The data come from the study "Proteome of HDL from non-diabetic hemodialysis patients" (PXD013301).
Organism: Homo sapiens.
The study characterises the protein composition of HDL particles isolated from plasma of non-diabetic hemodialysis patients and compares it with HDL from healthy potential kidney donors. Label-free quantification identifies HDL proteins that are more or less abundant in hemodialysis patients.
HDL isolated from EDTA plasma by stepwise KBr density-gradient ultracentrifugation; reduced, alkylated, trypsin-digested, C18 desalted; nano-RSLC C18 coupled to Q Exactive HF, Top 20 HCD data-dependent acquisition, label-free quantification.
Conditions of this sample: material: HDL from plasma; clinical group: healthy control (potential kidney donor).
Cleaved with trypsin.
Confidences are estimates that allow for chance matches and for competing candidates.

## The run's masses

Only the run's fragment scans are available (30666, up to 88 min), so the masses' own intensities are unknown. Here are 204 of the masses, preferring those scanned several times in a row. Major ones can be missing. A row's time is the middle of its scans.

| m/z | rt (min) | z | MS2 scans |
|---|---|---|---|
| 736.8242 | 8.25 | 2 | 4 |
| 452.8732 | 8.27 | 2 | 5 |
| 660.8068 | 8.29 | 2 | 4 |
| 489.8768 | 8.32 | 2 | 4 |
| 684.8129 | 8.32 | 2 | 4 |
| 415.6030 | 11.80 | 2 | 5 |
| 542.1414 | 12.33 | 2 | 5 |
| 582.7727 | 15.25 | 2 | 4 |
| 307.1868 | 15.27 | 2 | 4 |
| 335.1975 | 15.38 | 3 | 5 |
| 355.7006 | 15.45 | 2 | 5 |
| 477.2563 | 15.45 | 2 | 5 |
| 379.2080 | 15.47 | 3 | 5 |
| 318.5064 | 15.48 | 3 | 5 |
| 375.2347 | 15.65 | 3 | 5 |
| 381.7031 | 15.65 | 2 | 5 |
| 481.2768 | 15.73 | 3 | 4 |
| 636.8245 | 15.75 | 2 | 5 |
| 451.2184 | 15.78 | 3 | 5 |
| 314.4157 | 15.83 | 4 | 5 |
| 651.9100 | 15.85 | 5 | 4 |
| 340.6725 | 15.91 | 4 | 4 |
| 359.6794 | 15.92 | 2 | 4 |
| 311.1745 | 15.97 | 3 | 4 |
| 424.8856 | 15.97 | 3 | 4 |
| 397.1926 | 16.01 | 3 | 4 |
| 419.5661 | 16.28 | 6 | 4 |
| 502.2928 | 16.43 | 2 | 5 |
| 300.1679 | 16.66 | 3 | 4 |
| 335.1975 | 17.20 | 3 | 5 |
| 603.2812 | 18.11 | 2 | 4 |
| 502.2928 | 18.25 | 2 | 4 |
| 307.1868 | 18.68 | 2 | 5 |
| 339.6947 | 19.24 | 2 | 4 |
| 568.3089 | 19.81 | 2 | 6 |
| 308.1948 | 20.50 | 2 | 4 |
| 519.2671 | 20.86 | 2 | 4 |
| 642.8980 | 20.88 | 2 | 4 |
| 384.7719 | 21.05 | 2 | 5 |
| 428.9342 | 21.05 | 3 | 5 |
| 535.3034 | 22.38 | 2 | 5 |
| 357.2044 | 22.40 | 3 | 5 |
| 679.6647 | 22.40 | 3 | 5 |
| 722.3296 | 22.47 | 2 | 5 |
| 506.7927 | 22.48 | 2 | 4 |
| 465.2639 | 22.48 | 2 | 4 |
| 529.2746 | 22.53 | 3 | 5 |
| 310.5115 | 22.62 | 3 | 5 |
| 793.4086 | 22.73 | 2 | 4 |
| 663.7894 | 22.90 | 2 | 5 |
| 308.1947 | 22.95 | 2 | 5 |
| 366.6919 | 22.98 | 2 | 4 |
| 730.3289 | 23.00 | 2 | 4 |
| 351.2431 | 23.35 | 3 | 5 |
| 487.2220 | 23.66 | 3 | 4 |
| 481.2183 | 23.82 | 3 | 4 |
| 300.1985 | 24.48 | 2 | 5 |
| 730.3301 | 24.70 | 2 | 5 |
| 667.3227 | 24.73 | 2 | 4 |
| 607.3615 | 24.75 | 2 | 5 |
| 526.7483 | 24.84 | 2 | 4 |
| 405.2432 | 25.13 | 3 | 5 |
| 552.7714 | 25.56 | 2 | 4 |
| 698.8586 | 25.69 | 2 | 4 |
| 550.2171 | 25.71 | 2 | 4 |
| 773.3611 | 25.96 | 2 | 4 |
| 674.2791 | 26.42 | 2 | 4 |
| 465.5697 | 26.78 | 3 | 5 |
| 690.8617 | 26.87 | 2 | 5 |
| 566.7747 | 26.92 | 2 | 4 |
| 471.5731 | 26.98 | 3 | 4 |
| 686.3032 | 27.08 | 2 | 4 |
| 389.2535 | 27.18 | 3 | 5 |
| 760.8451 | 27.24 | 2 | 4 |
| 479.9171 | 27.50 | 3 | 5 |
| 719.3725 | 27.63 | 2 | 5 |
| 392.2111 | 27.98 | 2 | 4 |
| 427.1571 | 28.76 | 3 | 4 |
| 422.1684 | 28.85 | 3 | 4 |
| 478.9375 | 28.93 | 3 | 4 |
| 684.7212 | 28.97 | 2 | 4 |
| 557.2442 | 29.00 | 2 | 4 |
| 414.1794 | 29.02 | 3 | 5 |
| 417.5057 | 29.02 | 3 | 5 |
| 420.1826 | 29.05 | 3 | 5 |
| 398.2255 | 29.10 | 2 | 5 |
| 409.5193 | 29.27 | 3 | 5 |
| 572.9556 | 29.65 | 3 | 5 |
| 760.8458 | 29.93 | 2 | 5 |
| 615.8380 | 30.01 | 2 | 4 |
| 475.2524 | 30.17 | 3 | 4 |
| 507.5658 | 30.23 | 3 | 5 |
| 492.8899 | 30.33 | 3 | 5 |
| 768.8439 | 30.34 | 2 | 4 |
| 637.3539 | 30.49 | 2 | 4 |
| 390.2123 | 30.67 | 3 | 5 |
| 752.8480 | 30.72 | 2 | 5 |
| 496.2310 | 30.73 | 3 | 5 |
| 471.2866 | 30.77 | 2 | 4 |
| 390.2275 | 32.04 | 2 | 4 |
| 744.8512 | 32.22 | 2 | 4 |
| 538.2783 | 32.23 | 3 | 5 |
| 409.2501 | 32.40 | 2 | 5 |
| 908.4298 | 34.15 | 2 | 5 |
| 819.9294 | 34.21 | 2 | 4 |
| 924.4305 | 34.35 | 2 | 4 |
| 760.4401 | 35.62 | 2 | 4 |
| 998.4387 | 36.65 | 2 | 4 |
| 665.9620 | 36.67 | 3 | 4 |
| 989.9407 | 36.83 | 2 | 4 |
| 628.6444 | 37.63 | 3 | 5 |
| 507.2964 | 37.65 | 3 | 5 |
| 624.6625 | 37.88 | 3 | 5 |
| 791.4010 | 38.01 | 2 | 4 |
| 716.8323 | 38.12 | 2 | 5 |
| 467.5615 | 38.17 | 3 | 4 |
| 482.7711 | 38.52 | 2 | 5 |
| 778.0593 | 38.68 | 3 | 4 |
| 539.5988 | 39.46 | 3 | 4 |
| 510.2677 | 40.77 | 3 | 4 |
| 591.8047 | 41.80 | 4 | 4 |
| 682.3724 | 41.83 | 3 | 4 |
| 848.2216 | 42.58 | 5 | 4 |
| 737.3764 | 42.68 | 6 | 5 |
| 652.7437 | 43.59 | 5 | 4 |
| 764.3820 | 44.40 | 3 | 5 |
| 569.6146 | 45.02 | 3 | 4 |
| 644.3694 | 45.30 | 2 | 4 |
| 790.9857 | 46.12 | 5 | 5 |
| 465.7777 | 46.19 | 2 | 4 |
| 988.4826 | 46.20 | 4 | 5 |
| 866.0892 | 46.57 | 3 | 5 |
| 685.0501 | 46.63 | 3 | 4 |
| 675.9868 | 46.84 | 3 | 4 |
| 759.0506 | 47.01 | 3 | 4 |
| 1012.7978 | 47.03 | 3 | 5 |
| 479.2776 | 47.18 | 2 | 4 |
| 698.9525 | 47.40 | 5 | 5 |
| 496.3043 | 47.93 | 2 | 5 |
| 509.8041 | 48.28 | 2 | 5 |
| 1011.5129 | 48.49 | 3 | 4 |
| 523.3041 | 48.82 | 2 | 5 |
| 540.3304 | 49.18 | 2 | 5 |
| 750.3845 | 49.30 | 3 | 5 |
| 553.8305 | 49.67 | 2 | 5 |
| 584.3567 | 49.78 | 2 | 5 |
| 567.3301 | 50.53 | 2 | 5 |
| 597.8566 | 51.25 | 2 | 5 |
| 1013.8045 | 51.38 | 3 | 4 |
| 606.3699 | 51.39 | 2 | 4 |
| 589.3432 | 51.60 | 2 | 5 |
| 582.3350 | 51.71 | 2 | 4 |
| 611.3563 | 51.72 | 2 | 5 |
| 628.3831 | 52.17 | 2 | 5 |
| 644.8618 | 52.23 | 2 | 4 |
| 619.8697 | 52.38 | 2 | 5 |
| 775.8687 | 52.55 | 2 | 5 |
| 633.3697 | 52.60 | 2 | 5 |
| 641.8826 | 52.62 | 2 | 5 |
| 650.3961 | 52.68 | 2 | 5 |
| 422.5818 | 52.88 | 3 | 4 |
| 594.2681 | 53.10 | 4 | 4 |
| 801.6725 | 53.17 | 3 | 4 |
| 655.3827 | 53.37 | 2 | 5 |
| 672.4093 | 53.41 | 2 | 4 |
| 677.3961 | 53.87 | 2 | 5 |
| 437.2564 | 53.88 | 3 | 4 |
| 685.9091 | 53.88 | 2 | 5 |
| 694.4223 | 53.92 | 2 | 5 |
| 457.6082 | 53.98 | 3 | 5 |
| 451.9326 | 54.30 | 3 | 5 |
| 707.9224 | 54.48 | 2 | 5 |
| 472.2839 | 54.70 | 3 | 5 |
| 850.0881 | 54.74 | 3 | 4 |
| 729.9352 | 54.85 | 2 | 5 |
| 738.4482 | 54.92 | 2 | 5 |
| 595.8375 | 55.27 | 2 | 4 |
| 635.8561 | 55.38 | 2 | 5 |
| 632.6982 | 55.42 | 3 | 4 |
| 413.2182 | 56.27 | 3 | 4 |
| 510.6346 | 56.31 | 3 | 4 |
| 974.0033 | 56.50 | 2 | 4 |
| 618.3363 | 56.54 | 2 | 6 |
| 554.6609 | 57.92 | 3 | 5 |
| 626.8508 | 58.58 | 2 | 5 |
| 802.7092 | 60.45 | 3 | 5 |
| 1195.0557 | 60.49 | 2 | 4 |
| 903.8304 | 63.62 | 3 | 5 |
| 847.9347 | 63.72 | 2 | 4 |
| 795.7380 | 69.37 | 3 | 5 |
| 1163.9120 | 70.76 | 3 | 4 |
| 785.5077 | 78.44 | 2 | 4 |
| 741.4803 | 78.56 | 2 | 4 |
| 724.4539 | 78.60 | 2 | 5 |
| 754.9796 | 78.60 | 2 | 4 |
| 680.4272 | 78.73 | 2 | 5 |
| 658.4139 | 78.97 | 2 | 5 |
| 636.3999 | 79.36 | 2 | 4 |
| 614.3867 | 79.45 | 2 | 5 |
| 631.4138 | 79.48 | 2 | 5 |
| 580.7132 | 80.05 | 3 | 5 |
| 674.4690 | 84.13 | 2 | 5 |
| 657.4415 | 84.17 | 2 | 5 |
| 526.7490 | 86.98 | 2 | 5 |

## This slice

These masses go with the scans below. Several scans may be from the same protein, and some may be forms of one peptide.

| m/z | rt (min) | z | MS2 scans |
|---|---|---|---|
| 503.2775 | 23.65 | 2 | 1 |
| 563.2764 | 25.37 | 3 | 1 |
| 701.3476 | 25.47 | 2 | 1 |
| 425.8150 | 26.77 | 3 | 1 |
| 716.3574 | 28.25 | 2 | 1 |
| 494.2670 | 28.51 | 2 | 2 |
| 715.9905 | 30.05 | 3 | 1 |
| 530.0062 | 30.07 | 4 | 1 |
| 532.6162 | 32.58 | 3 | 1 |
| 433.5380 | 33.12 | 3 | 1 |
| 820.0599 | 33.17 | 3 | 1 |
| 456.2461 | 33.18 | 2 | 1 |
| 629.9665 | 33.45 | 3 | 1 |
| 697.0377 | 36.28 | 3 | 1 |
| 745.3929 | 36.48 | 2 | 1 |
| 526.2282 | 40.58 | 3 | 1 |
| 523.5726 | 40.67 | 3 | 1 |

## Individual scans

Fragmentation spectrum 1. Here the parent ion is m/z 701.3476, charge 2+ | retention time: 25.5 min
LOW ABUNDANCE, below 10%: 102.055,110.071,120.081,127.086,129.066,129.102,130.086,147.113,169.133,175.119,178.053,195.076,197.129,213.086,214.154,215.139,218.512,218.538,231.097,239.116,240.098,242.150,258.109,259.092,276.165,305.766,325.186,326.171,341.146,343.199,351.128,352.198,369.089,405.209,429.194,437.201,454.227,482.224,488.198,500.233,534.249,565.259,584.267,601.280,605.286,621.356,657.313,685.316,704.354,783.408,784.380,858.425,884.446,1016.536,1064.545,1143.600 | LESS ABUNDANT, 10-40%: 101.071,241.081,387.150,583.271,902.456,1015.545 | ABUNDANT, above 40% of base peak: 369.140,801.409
Putative peptide: EEQLTPVAEETR
Posterior probability: 99%
From: Apolipoprotein E (APOE, P02649)
Matched peaks: 175.119: y_1 | 276.165: y_2 | 405.209: y_3 | 534.249: y_4 | 605.286: y_5 | 704.354: y_6 | 801.409: y_7 | 902.456: y_8 | 1015.545: y_9 | 1143.600: y_10 | 259.092: b_2 | 387.150: b_3 | 500.233: b_4 | 601.280: b_5 | 783.408: y_7-H2O | 784.380: y_7-NH3 | 884.446: y_8-H2O | 241.081: b_2-H2O | 369.140: b_3-H2O | 482.224: b_4-H2O | 583.271: b_5-H2O | 102.055: a_1 | 231.097: a_2 | 169.133: internal PV-CO | 197.129: internal PV | 214.154: internal QL-CO | 215.139: internal LT | 240.098: internal EQ-H2O | 242.150: internal QL | 258.109: internal EQ | 325.186: internal QLT-H2O | 343.199: internal QLT | 429.194: internal VAEE | 101.071: Imm-Q

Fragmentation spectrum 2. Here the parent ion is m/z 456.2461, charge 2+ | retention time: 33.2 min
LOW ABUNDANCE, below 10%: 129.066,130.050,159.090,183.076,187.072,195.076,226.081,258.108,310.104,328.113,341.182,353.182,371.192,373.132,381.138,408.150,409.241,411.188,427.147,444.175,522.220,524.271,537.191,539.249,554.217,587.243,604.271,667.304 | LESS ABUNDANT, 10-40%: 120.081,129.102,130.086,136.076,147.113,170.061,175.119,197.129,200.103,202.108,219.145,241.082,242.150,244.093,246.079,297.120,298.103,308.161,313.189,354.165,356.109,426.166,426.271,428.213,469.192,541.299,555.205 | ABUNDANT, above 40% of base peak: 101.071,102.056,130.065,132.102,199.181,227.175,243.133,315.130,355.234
Putative peptide: ILQADQE(-18.01)L
Posterior probability: 85%
From: Apolipoprotein L1 (APOL1, O14791)
Matched peaks: 132.102: y_1 | 243.133: y_2 | 371.192: y_3 | 227.175: b_2 | 355.234: b_3 | 426.271: b_4 | 541.299: b_5 | 353.182: y_3-H2O | 354.165: y_3-NH3 | 469.192: y_4-NH3 | 539.249: y_5-H2O | 667.304: y_6-H2O | 409.241: b_4-NH3 | 524.271: b_5-NH3 | 199.181: a_2 | 313.189: internal LQA | 315.130: internal QAD | 428.213: internal LQAD | 101.071: Imm-Q

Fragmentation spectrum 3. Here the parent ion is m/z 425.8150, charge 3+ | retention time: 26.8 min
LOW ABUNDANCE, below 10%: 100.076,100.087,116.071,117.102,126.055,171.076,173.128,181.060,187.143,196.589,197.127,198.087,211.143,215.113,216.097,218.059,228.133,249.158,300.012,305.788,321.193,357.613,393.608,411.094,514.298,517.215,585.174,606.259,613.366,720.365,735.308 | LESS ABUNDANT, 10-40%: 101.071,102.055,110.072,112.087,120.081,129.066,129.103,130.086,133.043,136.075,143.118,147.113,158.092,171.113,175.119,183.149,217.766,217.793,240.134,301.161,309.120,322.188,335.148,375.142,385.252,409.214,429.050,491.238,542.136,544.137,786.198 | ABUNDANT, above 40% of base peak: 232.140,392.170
Putative peptide: LGADMEDVC(+57.02)GR and an iron(III) ion in place of three protons (+52.911 Da), position not fixed by the fragments
Posterior probability: 90%
From: Apolipoprotein E (APOE, P02649)
Matched peaks: 175.119: y_1 | 232.140: y_2 | 392.170: y_3 | 196.589: y_3²⁺ | 491.238: y_4 | 735.308: y_6 | 171.113: b_2 | 158.092: y_1-NH3 | 215.113: y_2-NH3 | 375.142: y_3-NH3 | 143.118: a_2 | 102.055: Imm-E | 112.087: Imm-R-NH3 | 133.043: Imm-C(cam)

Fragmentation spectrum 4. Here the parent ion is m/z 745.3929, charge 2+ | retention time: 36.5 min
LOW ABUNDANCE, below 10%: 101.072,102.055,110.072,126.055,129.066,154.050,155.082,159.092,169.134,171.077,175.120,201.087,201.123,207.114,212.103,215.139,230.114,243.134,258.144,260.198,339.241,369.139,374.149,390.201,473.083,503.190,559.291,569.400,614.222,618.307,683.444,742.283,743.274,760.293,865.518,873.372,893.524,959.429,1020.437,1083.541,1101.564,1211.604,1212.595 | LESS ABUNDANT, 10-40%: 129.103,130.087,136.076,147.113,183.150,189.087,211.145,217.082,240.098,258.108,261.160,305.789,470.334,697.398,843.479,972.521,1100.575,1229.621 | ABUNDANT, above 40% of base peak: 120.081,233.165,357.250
Putative peptide: FLEQEC(+57.02)NVLPLK
Posterior probability: 99%
From: Pulmonary surfactant-associated protein B (SFTPB, P07988)
Matched peaks: 147.113: y_1 | 260.198: y_2 | 357.250: y_3 | 470.334: y_4 | 569.400: y_5 | 683.444: y_6 | 843.479: y_7 | 972.521: y_8 | 1100.575: y_9 | 1229.621: y_10 | 261.160: b_2 | 390.201: b_3 | 1020.437: b_8 | 129.103: y_1-H2O | 130.087: y_1-NH3 | 339.241: y_3-H2O | 1083.541: y_9-NH3 | 1211.604: y_10-H2O | 233.165: a_2 | 183.150: internal LP-CO | 211.145: internal LP | 215.139: internal LE-CO | 230.114: internal EQ-CO | 240.098: internal EQ-H2O | 243.134: internal LE | 258.108: internal EQ | 374.149: internal C(+57.02)NV | 503.190: internal EC(+57.02)NV | 101.072: Imm-Q | 102.055: Imm-E | 120.081: Imm-F

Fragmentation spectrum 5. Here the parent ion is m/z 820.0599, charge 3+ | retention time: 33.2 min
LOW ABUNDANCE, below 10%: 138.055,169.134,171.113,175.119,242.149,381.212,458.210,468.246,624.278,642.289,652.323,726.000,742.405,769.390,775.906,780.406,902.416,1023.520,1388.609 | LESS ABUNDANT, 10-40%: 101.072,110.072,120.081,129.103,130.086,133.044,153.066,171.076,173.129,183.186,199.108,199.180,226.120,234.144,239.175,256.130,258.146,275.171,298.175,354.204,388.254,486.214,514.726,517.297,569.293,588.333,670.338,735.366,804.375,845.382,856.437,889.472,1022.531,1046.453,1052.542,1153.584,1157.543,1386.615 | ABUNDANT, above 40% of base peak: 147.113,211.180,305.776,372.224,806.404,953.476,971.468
Putative peptide: TPVC(+57.02)TTGQGSGSTATVFAM(+15.99)AELQK
Posterior probability: 99%
From: Multimerin-2 (MMRN2, Q9H8L6)
Matched peaks: 147.113: y_1 | 275.171: y_2 | 388.254: y_3 | 517.297: y_4 | 588.333: y_5 | 735.366: y_6 | 806.404: y_7 | 953.476: y_8 | 1052.542: y_9 | 1153.584: y_10 | 199.108: b_2 | 298.175: b_3 | 458.210: b_4 | 845.382: b_8 | 1046.453: b_11 | 129.103: y_1-H2O | 130.086: y_1-NH3 | 258.146: y_2-NH3 | 742.405: y_7-CH4SO | 889.472: y_8-CH4SO | 642.289: b_6-H2O | 1388.609: b_15-H2O | 171.113: a_2 | 242.149: internal LQ | 101.072: Imm-Q | 120.081: Imm-F | 133.044: Imm-C(cam)

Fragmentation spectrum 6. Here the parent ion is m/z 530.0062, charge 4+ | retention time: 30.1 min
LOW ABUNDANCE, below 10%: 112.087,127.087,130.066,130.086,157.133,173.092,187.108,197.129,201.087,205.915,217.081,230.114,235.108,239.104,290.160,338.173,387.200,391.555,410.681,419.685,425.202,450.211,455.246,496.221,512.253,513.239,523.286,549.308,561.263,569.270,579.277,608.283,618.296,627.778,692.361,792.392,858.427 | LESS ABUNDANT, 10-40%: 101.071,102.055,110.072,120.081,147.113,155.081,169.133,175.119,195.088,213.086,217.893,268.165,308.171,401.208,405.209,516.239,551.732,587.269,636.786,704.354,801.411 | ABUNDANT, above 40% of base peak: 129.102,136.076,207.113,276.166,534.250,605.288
Relative to scan 1, the neutral mass is about 715.32 Da heavier. Shared peaks include that scan's y_1, y_2, y_3, y_4, y_5, y_6 and y_7.
Putative peptide: AYKSELEEQLTPVAEETR plus an aluminium ion in place of three protons (+23.958 Da), site not determined
Posterior probability: 90%
From: Apolipoprotein E (APOE, P02649)
Matched peaks: 175.119: y_1 | 276.166: y_2 | 405.209: y_3 | 534.250: y_4 | 605.288: y_5 | 704.354: y_6 | 801.411: y_7 | 401.208: y_7²⁺ | 235.108: b_2 | 579.277: b_5 | 692.361: b_6 | 551.732: b_9²⁺ | 608.283: b_10²⁺ | 387.200: y_3-H2O | 516.239: y_4-H2O | 561.263: b_5-H2O | 338.173: b_6-NH3²⁺ | 207.113: a_2 | 169.133: internal PV-CO | 173.092: internal AE-CO | 197.129: internal PV | 201.087: internal AE | 217.081: internal SE | 268.165: internal PVA | 101.071: Imm-Q | 102.055: Imm-E | 112.087: Imm-R-NH3 | 136.076: Imm-Y

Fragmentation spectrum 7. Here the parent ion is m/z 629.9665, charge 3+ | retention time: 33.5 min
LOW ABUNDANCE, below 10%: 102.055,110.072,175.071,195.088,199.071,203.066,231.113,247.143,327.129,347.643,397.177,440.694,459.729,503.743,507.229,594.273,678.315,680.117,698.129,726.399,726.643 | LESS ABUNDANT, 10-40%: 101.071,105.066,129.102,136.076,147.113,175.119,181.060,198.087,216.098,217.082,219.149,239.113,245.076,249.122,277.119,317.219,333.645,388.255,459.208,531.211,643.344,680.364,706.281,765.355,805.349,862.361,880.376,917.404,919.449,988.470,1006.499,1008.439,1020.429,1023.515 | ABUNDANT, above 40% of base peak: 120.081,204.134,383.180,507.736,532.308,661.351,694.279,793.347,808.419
Putative peptide: none found

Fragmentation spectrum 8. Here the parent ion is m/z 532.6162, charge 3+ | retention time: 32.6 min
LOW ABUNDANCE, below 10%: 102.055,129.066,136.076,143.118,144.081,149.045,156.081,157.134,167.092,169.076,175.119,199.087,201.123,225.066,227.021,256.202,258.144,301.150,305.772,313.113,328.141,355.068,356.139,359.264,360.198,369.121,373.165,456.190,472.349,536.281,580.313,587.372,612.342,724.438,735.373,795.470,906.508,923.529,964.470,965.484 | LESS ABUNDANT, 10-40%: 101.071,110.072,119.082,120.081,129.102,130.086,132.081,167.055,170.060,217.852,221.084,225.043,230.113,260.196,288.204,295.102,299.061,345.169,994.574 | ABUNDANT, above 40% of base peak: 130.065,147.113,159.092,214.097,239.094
Putative peptide: WWTQAQAHDLVIK
Posterior probability: 99%
From: Apolipoprotein L1 (APOL1, O14791)
Matched peaks: 147.113: y_1 | 260.196: y_2 | 359.264: y_3 | 472.349: y_4 | 587.372: y_5 | 724.438: y_6 | 795.470: y_7 | 923.529: y_8 | 994.574: y_9 | 612.342: y_11²⁺ | 373.165: b_2 | 129.102: y_1-H2O | 130.086: y_1-NH3 | 906.508: y_8-NH3 | 345.169: a_2 | 301.150: internal TQA | 101.071: Imm-Q | 110.072: Imm-H | 159.092: Imm-W

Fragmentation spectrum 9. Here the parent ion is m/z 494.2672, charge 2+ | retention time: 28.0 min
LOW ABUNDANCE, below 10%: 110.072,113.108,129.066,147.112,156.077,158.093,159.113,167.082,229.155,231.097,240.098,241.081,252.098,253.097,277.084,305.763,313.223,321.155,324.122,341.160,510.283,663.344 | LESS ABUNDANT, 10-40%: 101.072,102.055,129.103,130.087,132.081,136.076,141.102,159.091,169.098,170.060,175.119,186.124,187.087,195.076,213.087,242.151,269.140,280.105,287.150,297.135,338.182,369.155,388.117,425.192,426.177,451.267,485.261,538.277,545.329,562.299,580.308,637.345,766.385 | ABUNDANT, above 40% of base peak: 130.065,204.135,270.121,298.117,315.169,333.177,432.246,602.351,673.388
Putative peptide: QWAGLVE(+57.02)K
Posterior probability: 70%
Lower-ranked matches: QWAGLVEK(+57.02) (confidence 5%)
Same sequence; the site is what is uncertain.
From: Apolipoprotein E (APOE, P02649), if the peptide is right
Matched peaks, taking the likeliest candidate: 147.112: y_1 | 333.177: y_2 | 432.246: y_3 | 545.329: y_4 | 602.351: y_5 | 673.388: y_6 | 129.103: y_1-H2O | 130.087: y_1-NH3 | 315.169: y_2-H2O | 297.135: b_2-H2O | 298.117: b_2-NH3 | 369.155: b_3-NH3 | 425.192: b_4-H2O | 426.177: b_4-NH3 | 538.277: b_5-H2O | 637.345: b_6-H2O | 101.072: a_1 | 287.150: a_2 | 485.261: prec-H2O²⁺ | 129.066: internal AG | 242.151: internal AGL | 159.091: Imm-W

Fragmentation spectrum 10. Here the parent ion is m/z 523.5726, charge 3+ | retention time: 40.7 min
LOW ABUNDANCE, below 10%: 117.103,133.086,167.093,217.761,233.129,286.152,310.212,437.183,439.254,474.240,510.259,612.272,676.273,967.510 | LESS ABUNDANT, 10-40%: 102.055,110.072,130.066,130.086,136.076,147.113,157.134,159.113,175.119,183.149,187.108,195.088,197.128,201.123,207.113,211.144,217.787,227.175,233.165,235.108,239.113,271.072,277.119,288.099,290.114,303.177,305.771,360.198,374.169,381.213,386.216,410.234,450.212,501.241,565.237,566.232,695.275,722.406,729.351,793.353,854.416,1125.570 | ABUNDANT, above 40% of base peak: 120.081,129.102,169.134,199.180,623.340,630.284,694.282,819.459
Putative peptide: SW(+15.99)FEPLVEDM(+15.99)QR
Posterior probability: 75%
From: Apolipoprotein E (APOE, P02649), if the peptide is right
Matched peaks: 175.119: y_1 | 303.177: y_2 | 450.212: y_3 | 565.237: y_4 | 694.282: y_5 | 793.353: y_6 | 290.114: b_2 | 437.183: b_3 | 286.152: y_2-NH3 | 386.216: y_3-CH4SO | 501.241: y_4-CH4SO | 630.284: y_5-CH4SO | 676.273: y_5-H2O | 729.351: y_6-CH4SO | 310.212: internal PLV | 374.169: internal FEP | 439.254: internal EPLV | 102.055: Imm-E | 120.081: Imm-F

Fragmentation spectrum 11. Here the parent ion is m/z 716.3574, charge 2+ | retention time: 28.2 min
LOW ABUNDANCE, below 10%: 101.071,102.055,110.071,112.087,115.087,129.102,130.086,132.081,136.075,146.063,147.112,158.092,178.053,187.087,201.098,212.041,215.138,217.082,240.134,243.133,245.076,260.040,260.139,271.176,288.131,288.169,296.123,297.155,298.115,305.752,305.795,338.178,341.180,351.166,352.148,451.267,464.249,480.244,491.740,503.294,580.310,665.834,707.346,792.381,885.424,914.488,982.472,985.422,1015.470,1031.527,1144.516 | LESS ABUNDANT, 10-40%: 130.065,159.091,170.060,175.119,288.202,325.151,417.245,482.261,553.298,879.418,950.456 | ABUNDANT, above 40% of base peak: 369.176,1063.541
Putative peptide: (-17.03)-QKELASSASSSTPR
Posterior probability: 50%
Lower-ranked matches: (-17.03)-QKELSASASSSTPR (confidence 25%)
The peaks leave doubt about the order of one residue pair.
Matched peaks, taking the likeliest candidate: 175.119: y_1 | 792.381: y_8 | 879.418: y_9 | 950.456: y_10 | 1063.541: y_11 | 240.134: b_2 | 369.176: b_3 | 482.261: b_4 | 553.298: b_5 | 885.424: b_9 | 158.092: y_1-NH3 | 351.166: b_3-H2O | 352.148: b_3-NH3 | 464.249: b_4-H2O | 341.180: a_3 | 707.346: prec-H2O²⁺ | 215.138: internal EL-CO | 243.133: internal EL | 101.071: Imm-Q | 102.055: Imm-E | 112.087: Imm-R-NH3

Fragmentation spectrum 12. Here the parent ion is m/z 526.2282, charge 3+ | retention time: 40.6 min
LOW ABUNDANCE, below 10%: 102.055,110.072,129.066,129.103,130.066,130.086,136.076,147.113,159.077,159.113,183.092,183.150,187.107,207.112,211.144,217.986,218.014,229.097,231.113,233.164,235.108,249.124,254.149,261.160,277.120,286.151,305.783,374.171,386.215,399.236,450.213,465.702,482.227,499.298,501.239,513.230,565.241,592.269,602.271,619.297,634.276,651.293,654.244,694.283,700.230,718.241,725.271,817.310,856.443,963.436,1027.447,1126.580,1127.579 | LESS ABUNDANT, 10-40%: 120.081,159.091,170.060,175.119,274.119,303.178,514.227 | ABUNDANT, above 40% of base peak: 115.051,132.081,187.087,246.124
Putative peptide: SWFEPLVEDM(+15.99)QR with an aluminium ion in place of three protons (+23.958 Da); the site is not settled
Posterior probability: 90%
From: Apolipoprotein E (APOE, P02649)
Matched peaks: 175.119: y_1 | 303.178: y_2 | 450.213: y_3 | 565.241: y_4 | 718.241: y_5 | 817.310: y_6 | 465.702: y_7²⁺ | 1027.447: y_8 | 514.227: y_8²⁺ | 274.119: b_2 | 286.151: y_2-NH3 | 386.215: y_3-CH4SO | 501.239: y_4-CH4SO | 654.244: y_5-CH4SO | 700.230: y_5-H2O | 482.227: y_8-CH4SO²⁺ | 246.124: a_2 | 183.150: internal PL-CO | 211.144: internal PL | 249.124: internal FE-CO | 277.120: internal FE | 374.171: internal FEP | 725.271: internal PLVE(+23.96)DM(+15.99) | 102.055: Imm-E | 120.081: Imm-F | 159.091: Imm-W

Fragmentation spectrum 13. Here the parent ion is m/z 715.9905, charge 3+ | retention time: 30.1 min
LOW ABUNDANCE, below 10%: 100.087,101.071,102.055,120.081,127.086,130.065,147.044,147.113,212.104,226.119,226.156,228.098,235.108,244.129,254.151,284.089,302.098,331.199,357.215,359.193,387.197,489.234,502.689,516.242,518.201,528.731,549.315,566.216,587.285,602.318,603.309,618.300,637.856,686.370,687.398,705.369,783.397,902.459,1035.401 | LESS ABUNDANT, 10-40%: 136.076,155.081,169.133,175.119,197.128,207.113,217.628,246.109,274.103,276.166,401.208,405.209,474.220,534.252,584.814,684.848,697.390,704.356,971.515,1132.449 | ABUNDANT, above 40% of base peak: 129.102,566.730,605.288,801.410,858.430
Compared with scan 6, this peptide measures about 28.95 Da heavier. The peaks in common include scan 6's y_1, y_2, y_3, y_4, y_5, y_6, y_7 and y_7²⁺. Moved by the same mass, divided by the ion's charge: that scan's b_9²⁺ to 566.216.
Putative peptide: AYKSELEEQLTPVAEETR + an iron(III) ion in place of three protons (+52.911 Da) (site open)
Posterior probability: 90%
From: Apolipoprotein E (APOE, P02649)
Matched peaks: 175.119: y_1 | 276.166: y_2 | 405.209: y_3 | 534.252: y_4 | 605.288: y_5 | 704.356: y_6 | 801.410: y_7 | 401.208: y_7²⁺ | 902.459: y_8 | 235.108: b_2 | 566.216: b_9²⁺ | 387.197: y_3-H2O | 516.242: y_4-H2O | 783.397: y_7-H2O | 207.113: a_2 | 169.133: internal PV-CO | 197.128: internal PV | 101.071: Imm-Q | 102.055: Imm-E | 136.076: Imm-Y

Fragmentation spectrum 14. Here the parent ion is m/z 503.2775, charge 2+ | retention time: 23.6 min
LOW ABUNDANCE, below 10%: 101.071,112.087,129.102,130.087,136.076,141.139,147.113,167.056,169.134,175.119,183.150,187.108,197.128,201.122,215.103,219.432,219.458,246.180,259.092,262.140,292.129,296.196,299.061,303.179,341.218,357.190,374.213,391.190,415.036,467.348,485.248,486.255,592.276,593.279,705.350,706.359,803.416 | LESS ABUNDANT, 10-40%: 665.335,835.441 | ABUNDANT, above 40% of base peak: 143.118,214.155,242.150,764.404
Putative peptide: (+57.02)-LAVYQAGAR
Posterior probability: 85%
From: Apolipoprotein E (APOE, P02649)
Matched peaks: 175.119: y_1 | 303.179: y_3 | 374.213: y_4 | 665.335: y_6 | 764.404: y_7 | 835.441: y_8 | 242.150: b_2 | 341.218: b_3 | 357.190: y_4-NH3 | 485.248: y_5-NH3 | 143.118: a_1 | 214.155: a_2 | 292.129: internal YQ | 101.071: Imm-Q | 112.087: Imm-R-NH3 | 136.076: Imm-Y

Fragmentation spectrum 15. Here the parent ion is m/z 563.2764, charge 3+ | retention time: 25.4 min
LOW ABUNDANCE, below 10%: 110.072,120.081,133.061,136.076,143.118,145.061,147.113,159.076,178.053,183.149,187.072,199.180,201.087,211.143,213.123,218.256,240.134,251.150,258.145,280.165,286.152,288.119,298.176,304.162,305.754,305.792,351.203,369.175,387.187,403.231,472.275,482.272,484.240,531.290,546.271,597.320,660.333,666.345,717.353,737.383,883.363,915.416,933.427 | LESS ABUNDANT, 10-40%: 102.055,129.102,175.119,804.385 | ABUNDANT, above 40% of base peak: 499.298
Putative peptide: (+57.02)-VTEPISAESGEQVER
Posterior probability: 75%
From: Apolipoprotein L1 (APOL1, O14791), if the peptide is right
Matched peaks: 175.119: y_1 | 304.162: y_2 | 403.231: y_3 | 531.290: y_4 | 660.333: y_5 | 717.353: y_6 | 804.385: y_7 | 933.427: y_8 | 258.145: b_2 | 387.187: b_3 | 484.240: b_4 | 597.320: b_5 | 286.152: y_2-H2O | 915.416: y_8-H2O | 240.134: b_2-H2O | 369.175: b_3-H2O | 666.345: b_6-H2O | 737.383: b_7-H2O | 129.102: a_1 | 280.165: internal PIS-H2O | 288.119: internal SAE | 298.176: internal PIS | 102.055: Imm-E

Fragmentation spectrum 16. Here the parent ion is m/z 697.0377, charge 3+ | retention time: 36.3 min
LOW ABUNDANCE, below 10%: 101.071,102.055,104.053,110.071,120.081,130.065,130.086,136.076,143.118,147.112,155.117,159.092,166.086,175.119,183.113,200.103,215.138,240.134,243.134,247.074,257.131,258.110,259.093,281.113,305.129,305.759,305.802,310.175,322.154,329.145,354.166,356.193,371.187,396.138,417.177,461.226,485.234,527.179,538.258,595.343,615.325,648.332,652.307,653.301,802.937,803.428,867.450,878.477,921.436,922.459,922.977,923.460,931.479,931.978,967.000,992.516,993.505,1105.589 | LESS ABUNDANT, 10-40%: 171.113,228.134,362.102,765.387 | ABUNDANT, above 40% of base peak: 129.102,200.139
Putative peptide: (+57.02)-VAQELEEKLNILNNNYK
Posterior probability: 85%
From: Apolipoprotein L1 (APOL1, O14791)
Matched peaks: 147.112: y_1 | 310.175: y_2 | 538.258: y_4 | 652.307: y_5 | 765.387: y_6 | 878.477: y_7 | 992.516: y_8 | 1105.589: y_9 | 802.937: y_13²⁺ | 867.450: y_14²⁺ | 931.479: y_15²⁺ | 967.000: y_16²⁺ | 228.134: b_2 | 356.193: b_3 | 485.234: b_4 | 130.086: y_1-NH3 | 922.977: y_15-NH3²⁺ | 129.102: a_1 | 200.139: a_2 | 200.103: internal AQ | 215.138: internal EL-CO | 243.134: internal EL | 258.110: internal QE | 259.093: internal EE | 329.145: internal AQE | 101.071: Imm-Q | 102.055: Imm-E | 136.076: Imm-Y | 931.978: y_15²⁺ 13C

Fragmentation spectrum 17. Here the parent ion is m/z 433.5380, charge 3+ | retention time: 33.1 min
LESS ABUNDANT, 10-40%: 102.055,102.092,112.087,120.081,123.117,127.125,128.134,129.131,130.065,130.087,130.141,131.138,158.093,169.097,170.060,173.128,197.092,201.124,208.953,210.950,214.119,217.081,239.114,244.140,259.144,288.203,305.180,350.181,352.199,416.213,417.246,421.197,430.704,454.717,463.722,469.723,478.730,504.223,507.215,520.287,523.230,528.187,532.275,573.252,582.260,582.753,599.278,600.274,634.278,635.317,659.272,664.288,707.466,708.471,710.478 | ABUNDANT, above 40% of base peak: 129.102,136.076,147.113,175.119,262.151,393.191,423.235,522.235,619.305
Putative peptide: unassigned

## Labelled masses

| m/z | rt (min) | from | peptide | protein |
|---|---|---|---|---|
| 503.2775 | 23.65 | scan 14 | (+57.02)-LAVYQAGAR | APOE |
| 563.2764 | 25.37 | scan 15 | (+57.02)-VTEPISAESGEQVER (uncertain) | APOL1, if the peptide is right |
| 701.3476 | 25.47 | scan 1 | EEQLTPVAEETR | APOE |
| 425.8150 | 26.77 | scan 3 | LGADMEDVC(+57.02)GR plus an iron(III) ion in place of three protons (+52.911 Da), site not determined | APOE |
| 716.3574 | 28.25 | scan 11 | (-17.03)-QKELASSASSSTPR (only a guess) | - |
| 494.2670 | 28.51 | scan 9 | QWAGLVE(+57.02)K (uncertain) | APOE, if the peptide is right |
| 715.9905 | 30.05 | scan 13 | AYKSELEEQLTPVAEETR, carrying an iron(III) ion in place of three protons (+52.911 Da) at an undetermined site | APOE |
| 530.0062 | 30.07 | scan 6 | AYKSELEEQLTPVAEETR and an aluminium ion in place of three protons (+23.958 Da), position not fixed by the fragments | APOE |
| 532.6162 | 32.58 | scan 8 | WWTQAQAHDLVIK | APOL1 |
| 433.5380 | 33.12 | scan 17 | not assigned | - |
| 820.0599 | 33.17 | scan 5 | TPVC(+57.02)TTGQGSGSTATVFAM(+15.99)AELQK | MMRN2 |
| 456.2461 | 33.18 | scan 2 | ILQADQE(-18.01)L | APOL1 |
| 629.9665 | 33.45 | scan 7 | not assigned | - |
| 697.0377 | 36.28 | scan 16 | (+57.02)-VAQELEEKLNILNNNYK | APOL1 |
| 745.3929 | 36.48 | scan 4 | FLEQEC(+57.02)NVLPLK | SFTPB |
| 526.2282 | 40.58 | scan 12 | SWFEPLVEDM(+15.99)QR + an aluminium ion in place of three protons (+23.958 Da) (site open) | APOE |
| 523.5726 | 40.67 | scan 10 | SW(+15.99)FEPLVEDM(+15.99)QR (uncertain) | APOE, if the peptide is right |

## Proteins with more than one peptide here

- Scans 1, 3, 6, 12, 13 and 14: 5 peptides of Apolipoprotein E (APOE, P02649). These scans cover residues 91-108, 122-132, 177-185 and 281-292 of its 317 residues. Scans 9 and 10 may belong here too.
- Scans 2, 8 and 16: 3 peptides of Apolipoprotein L1 (APOL1, O14791). These scans cover residues 234-246 and 374-398 of its 398 residues. Scan 15 may belong here too.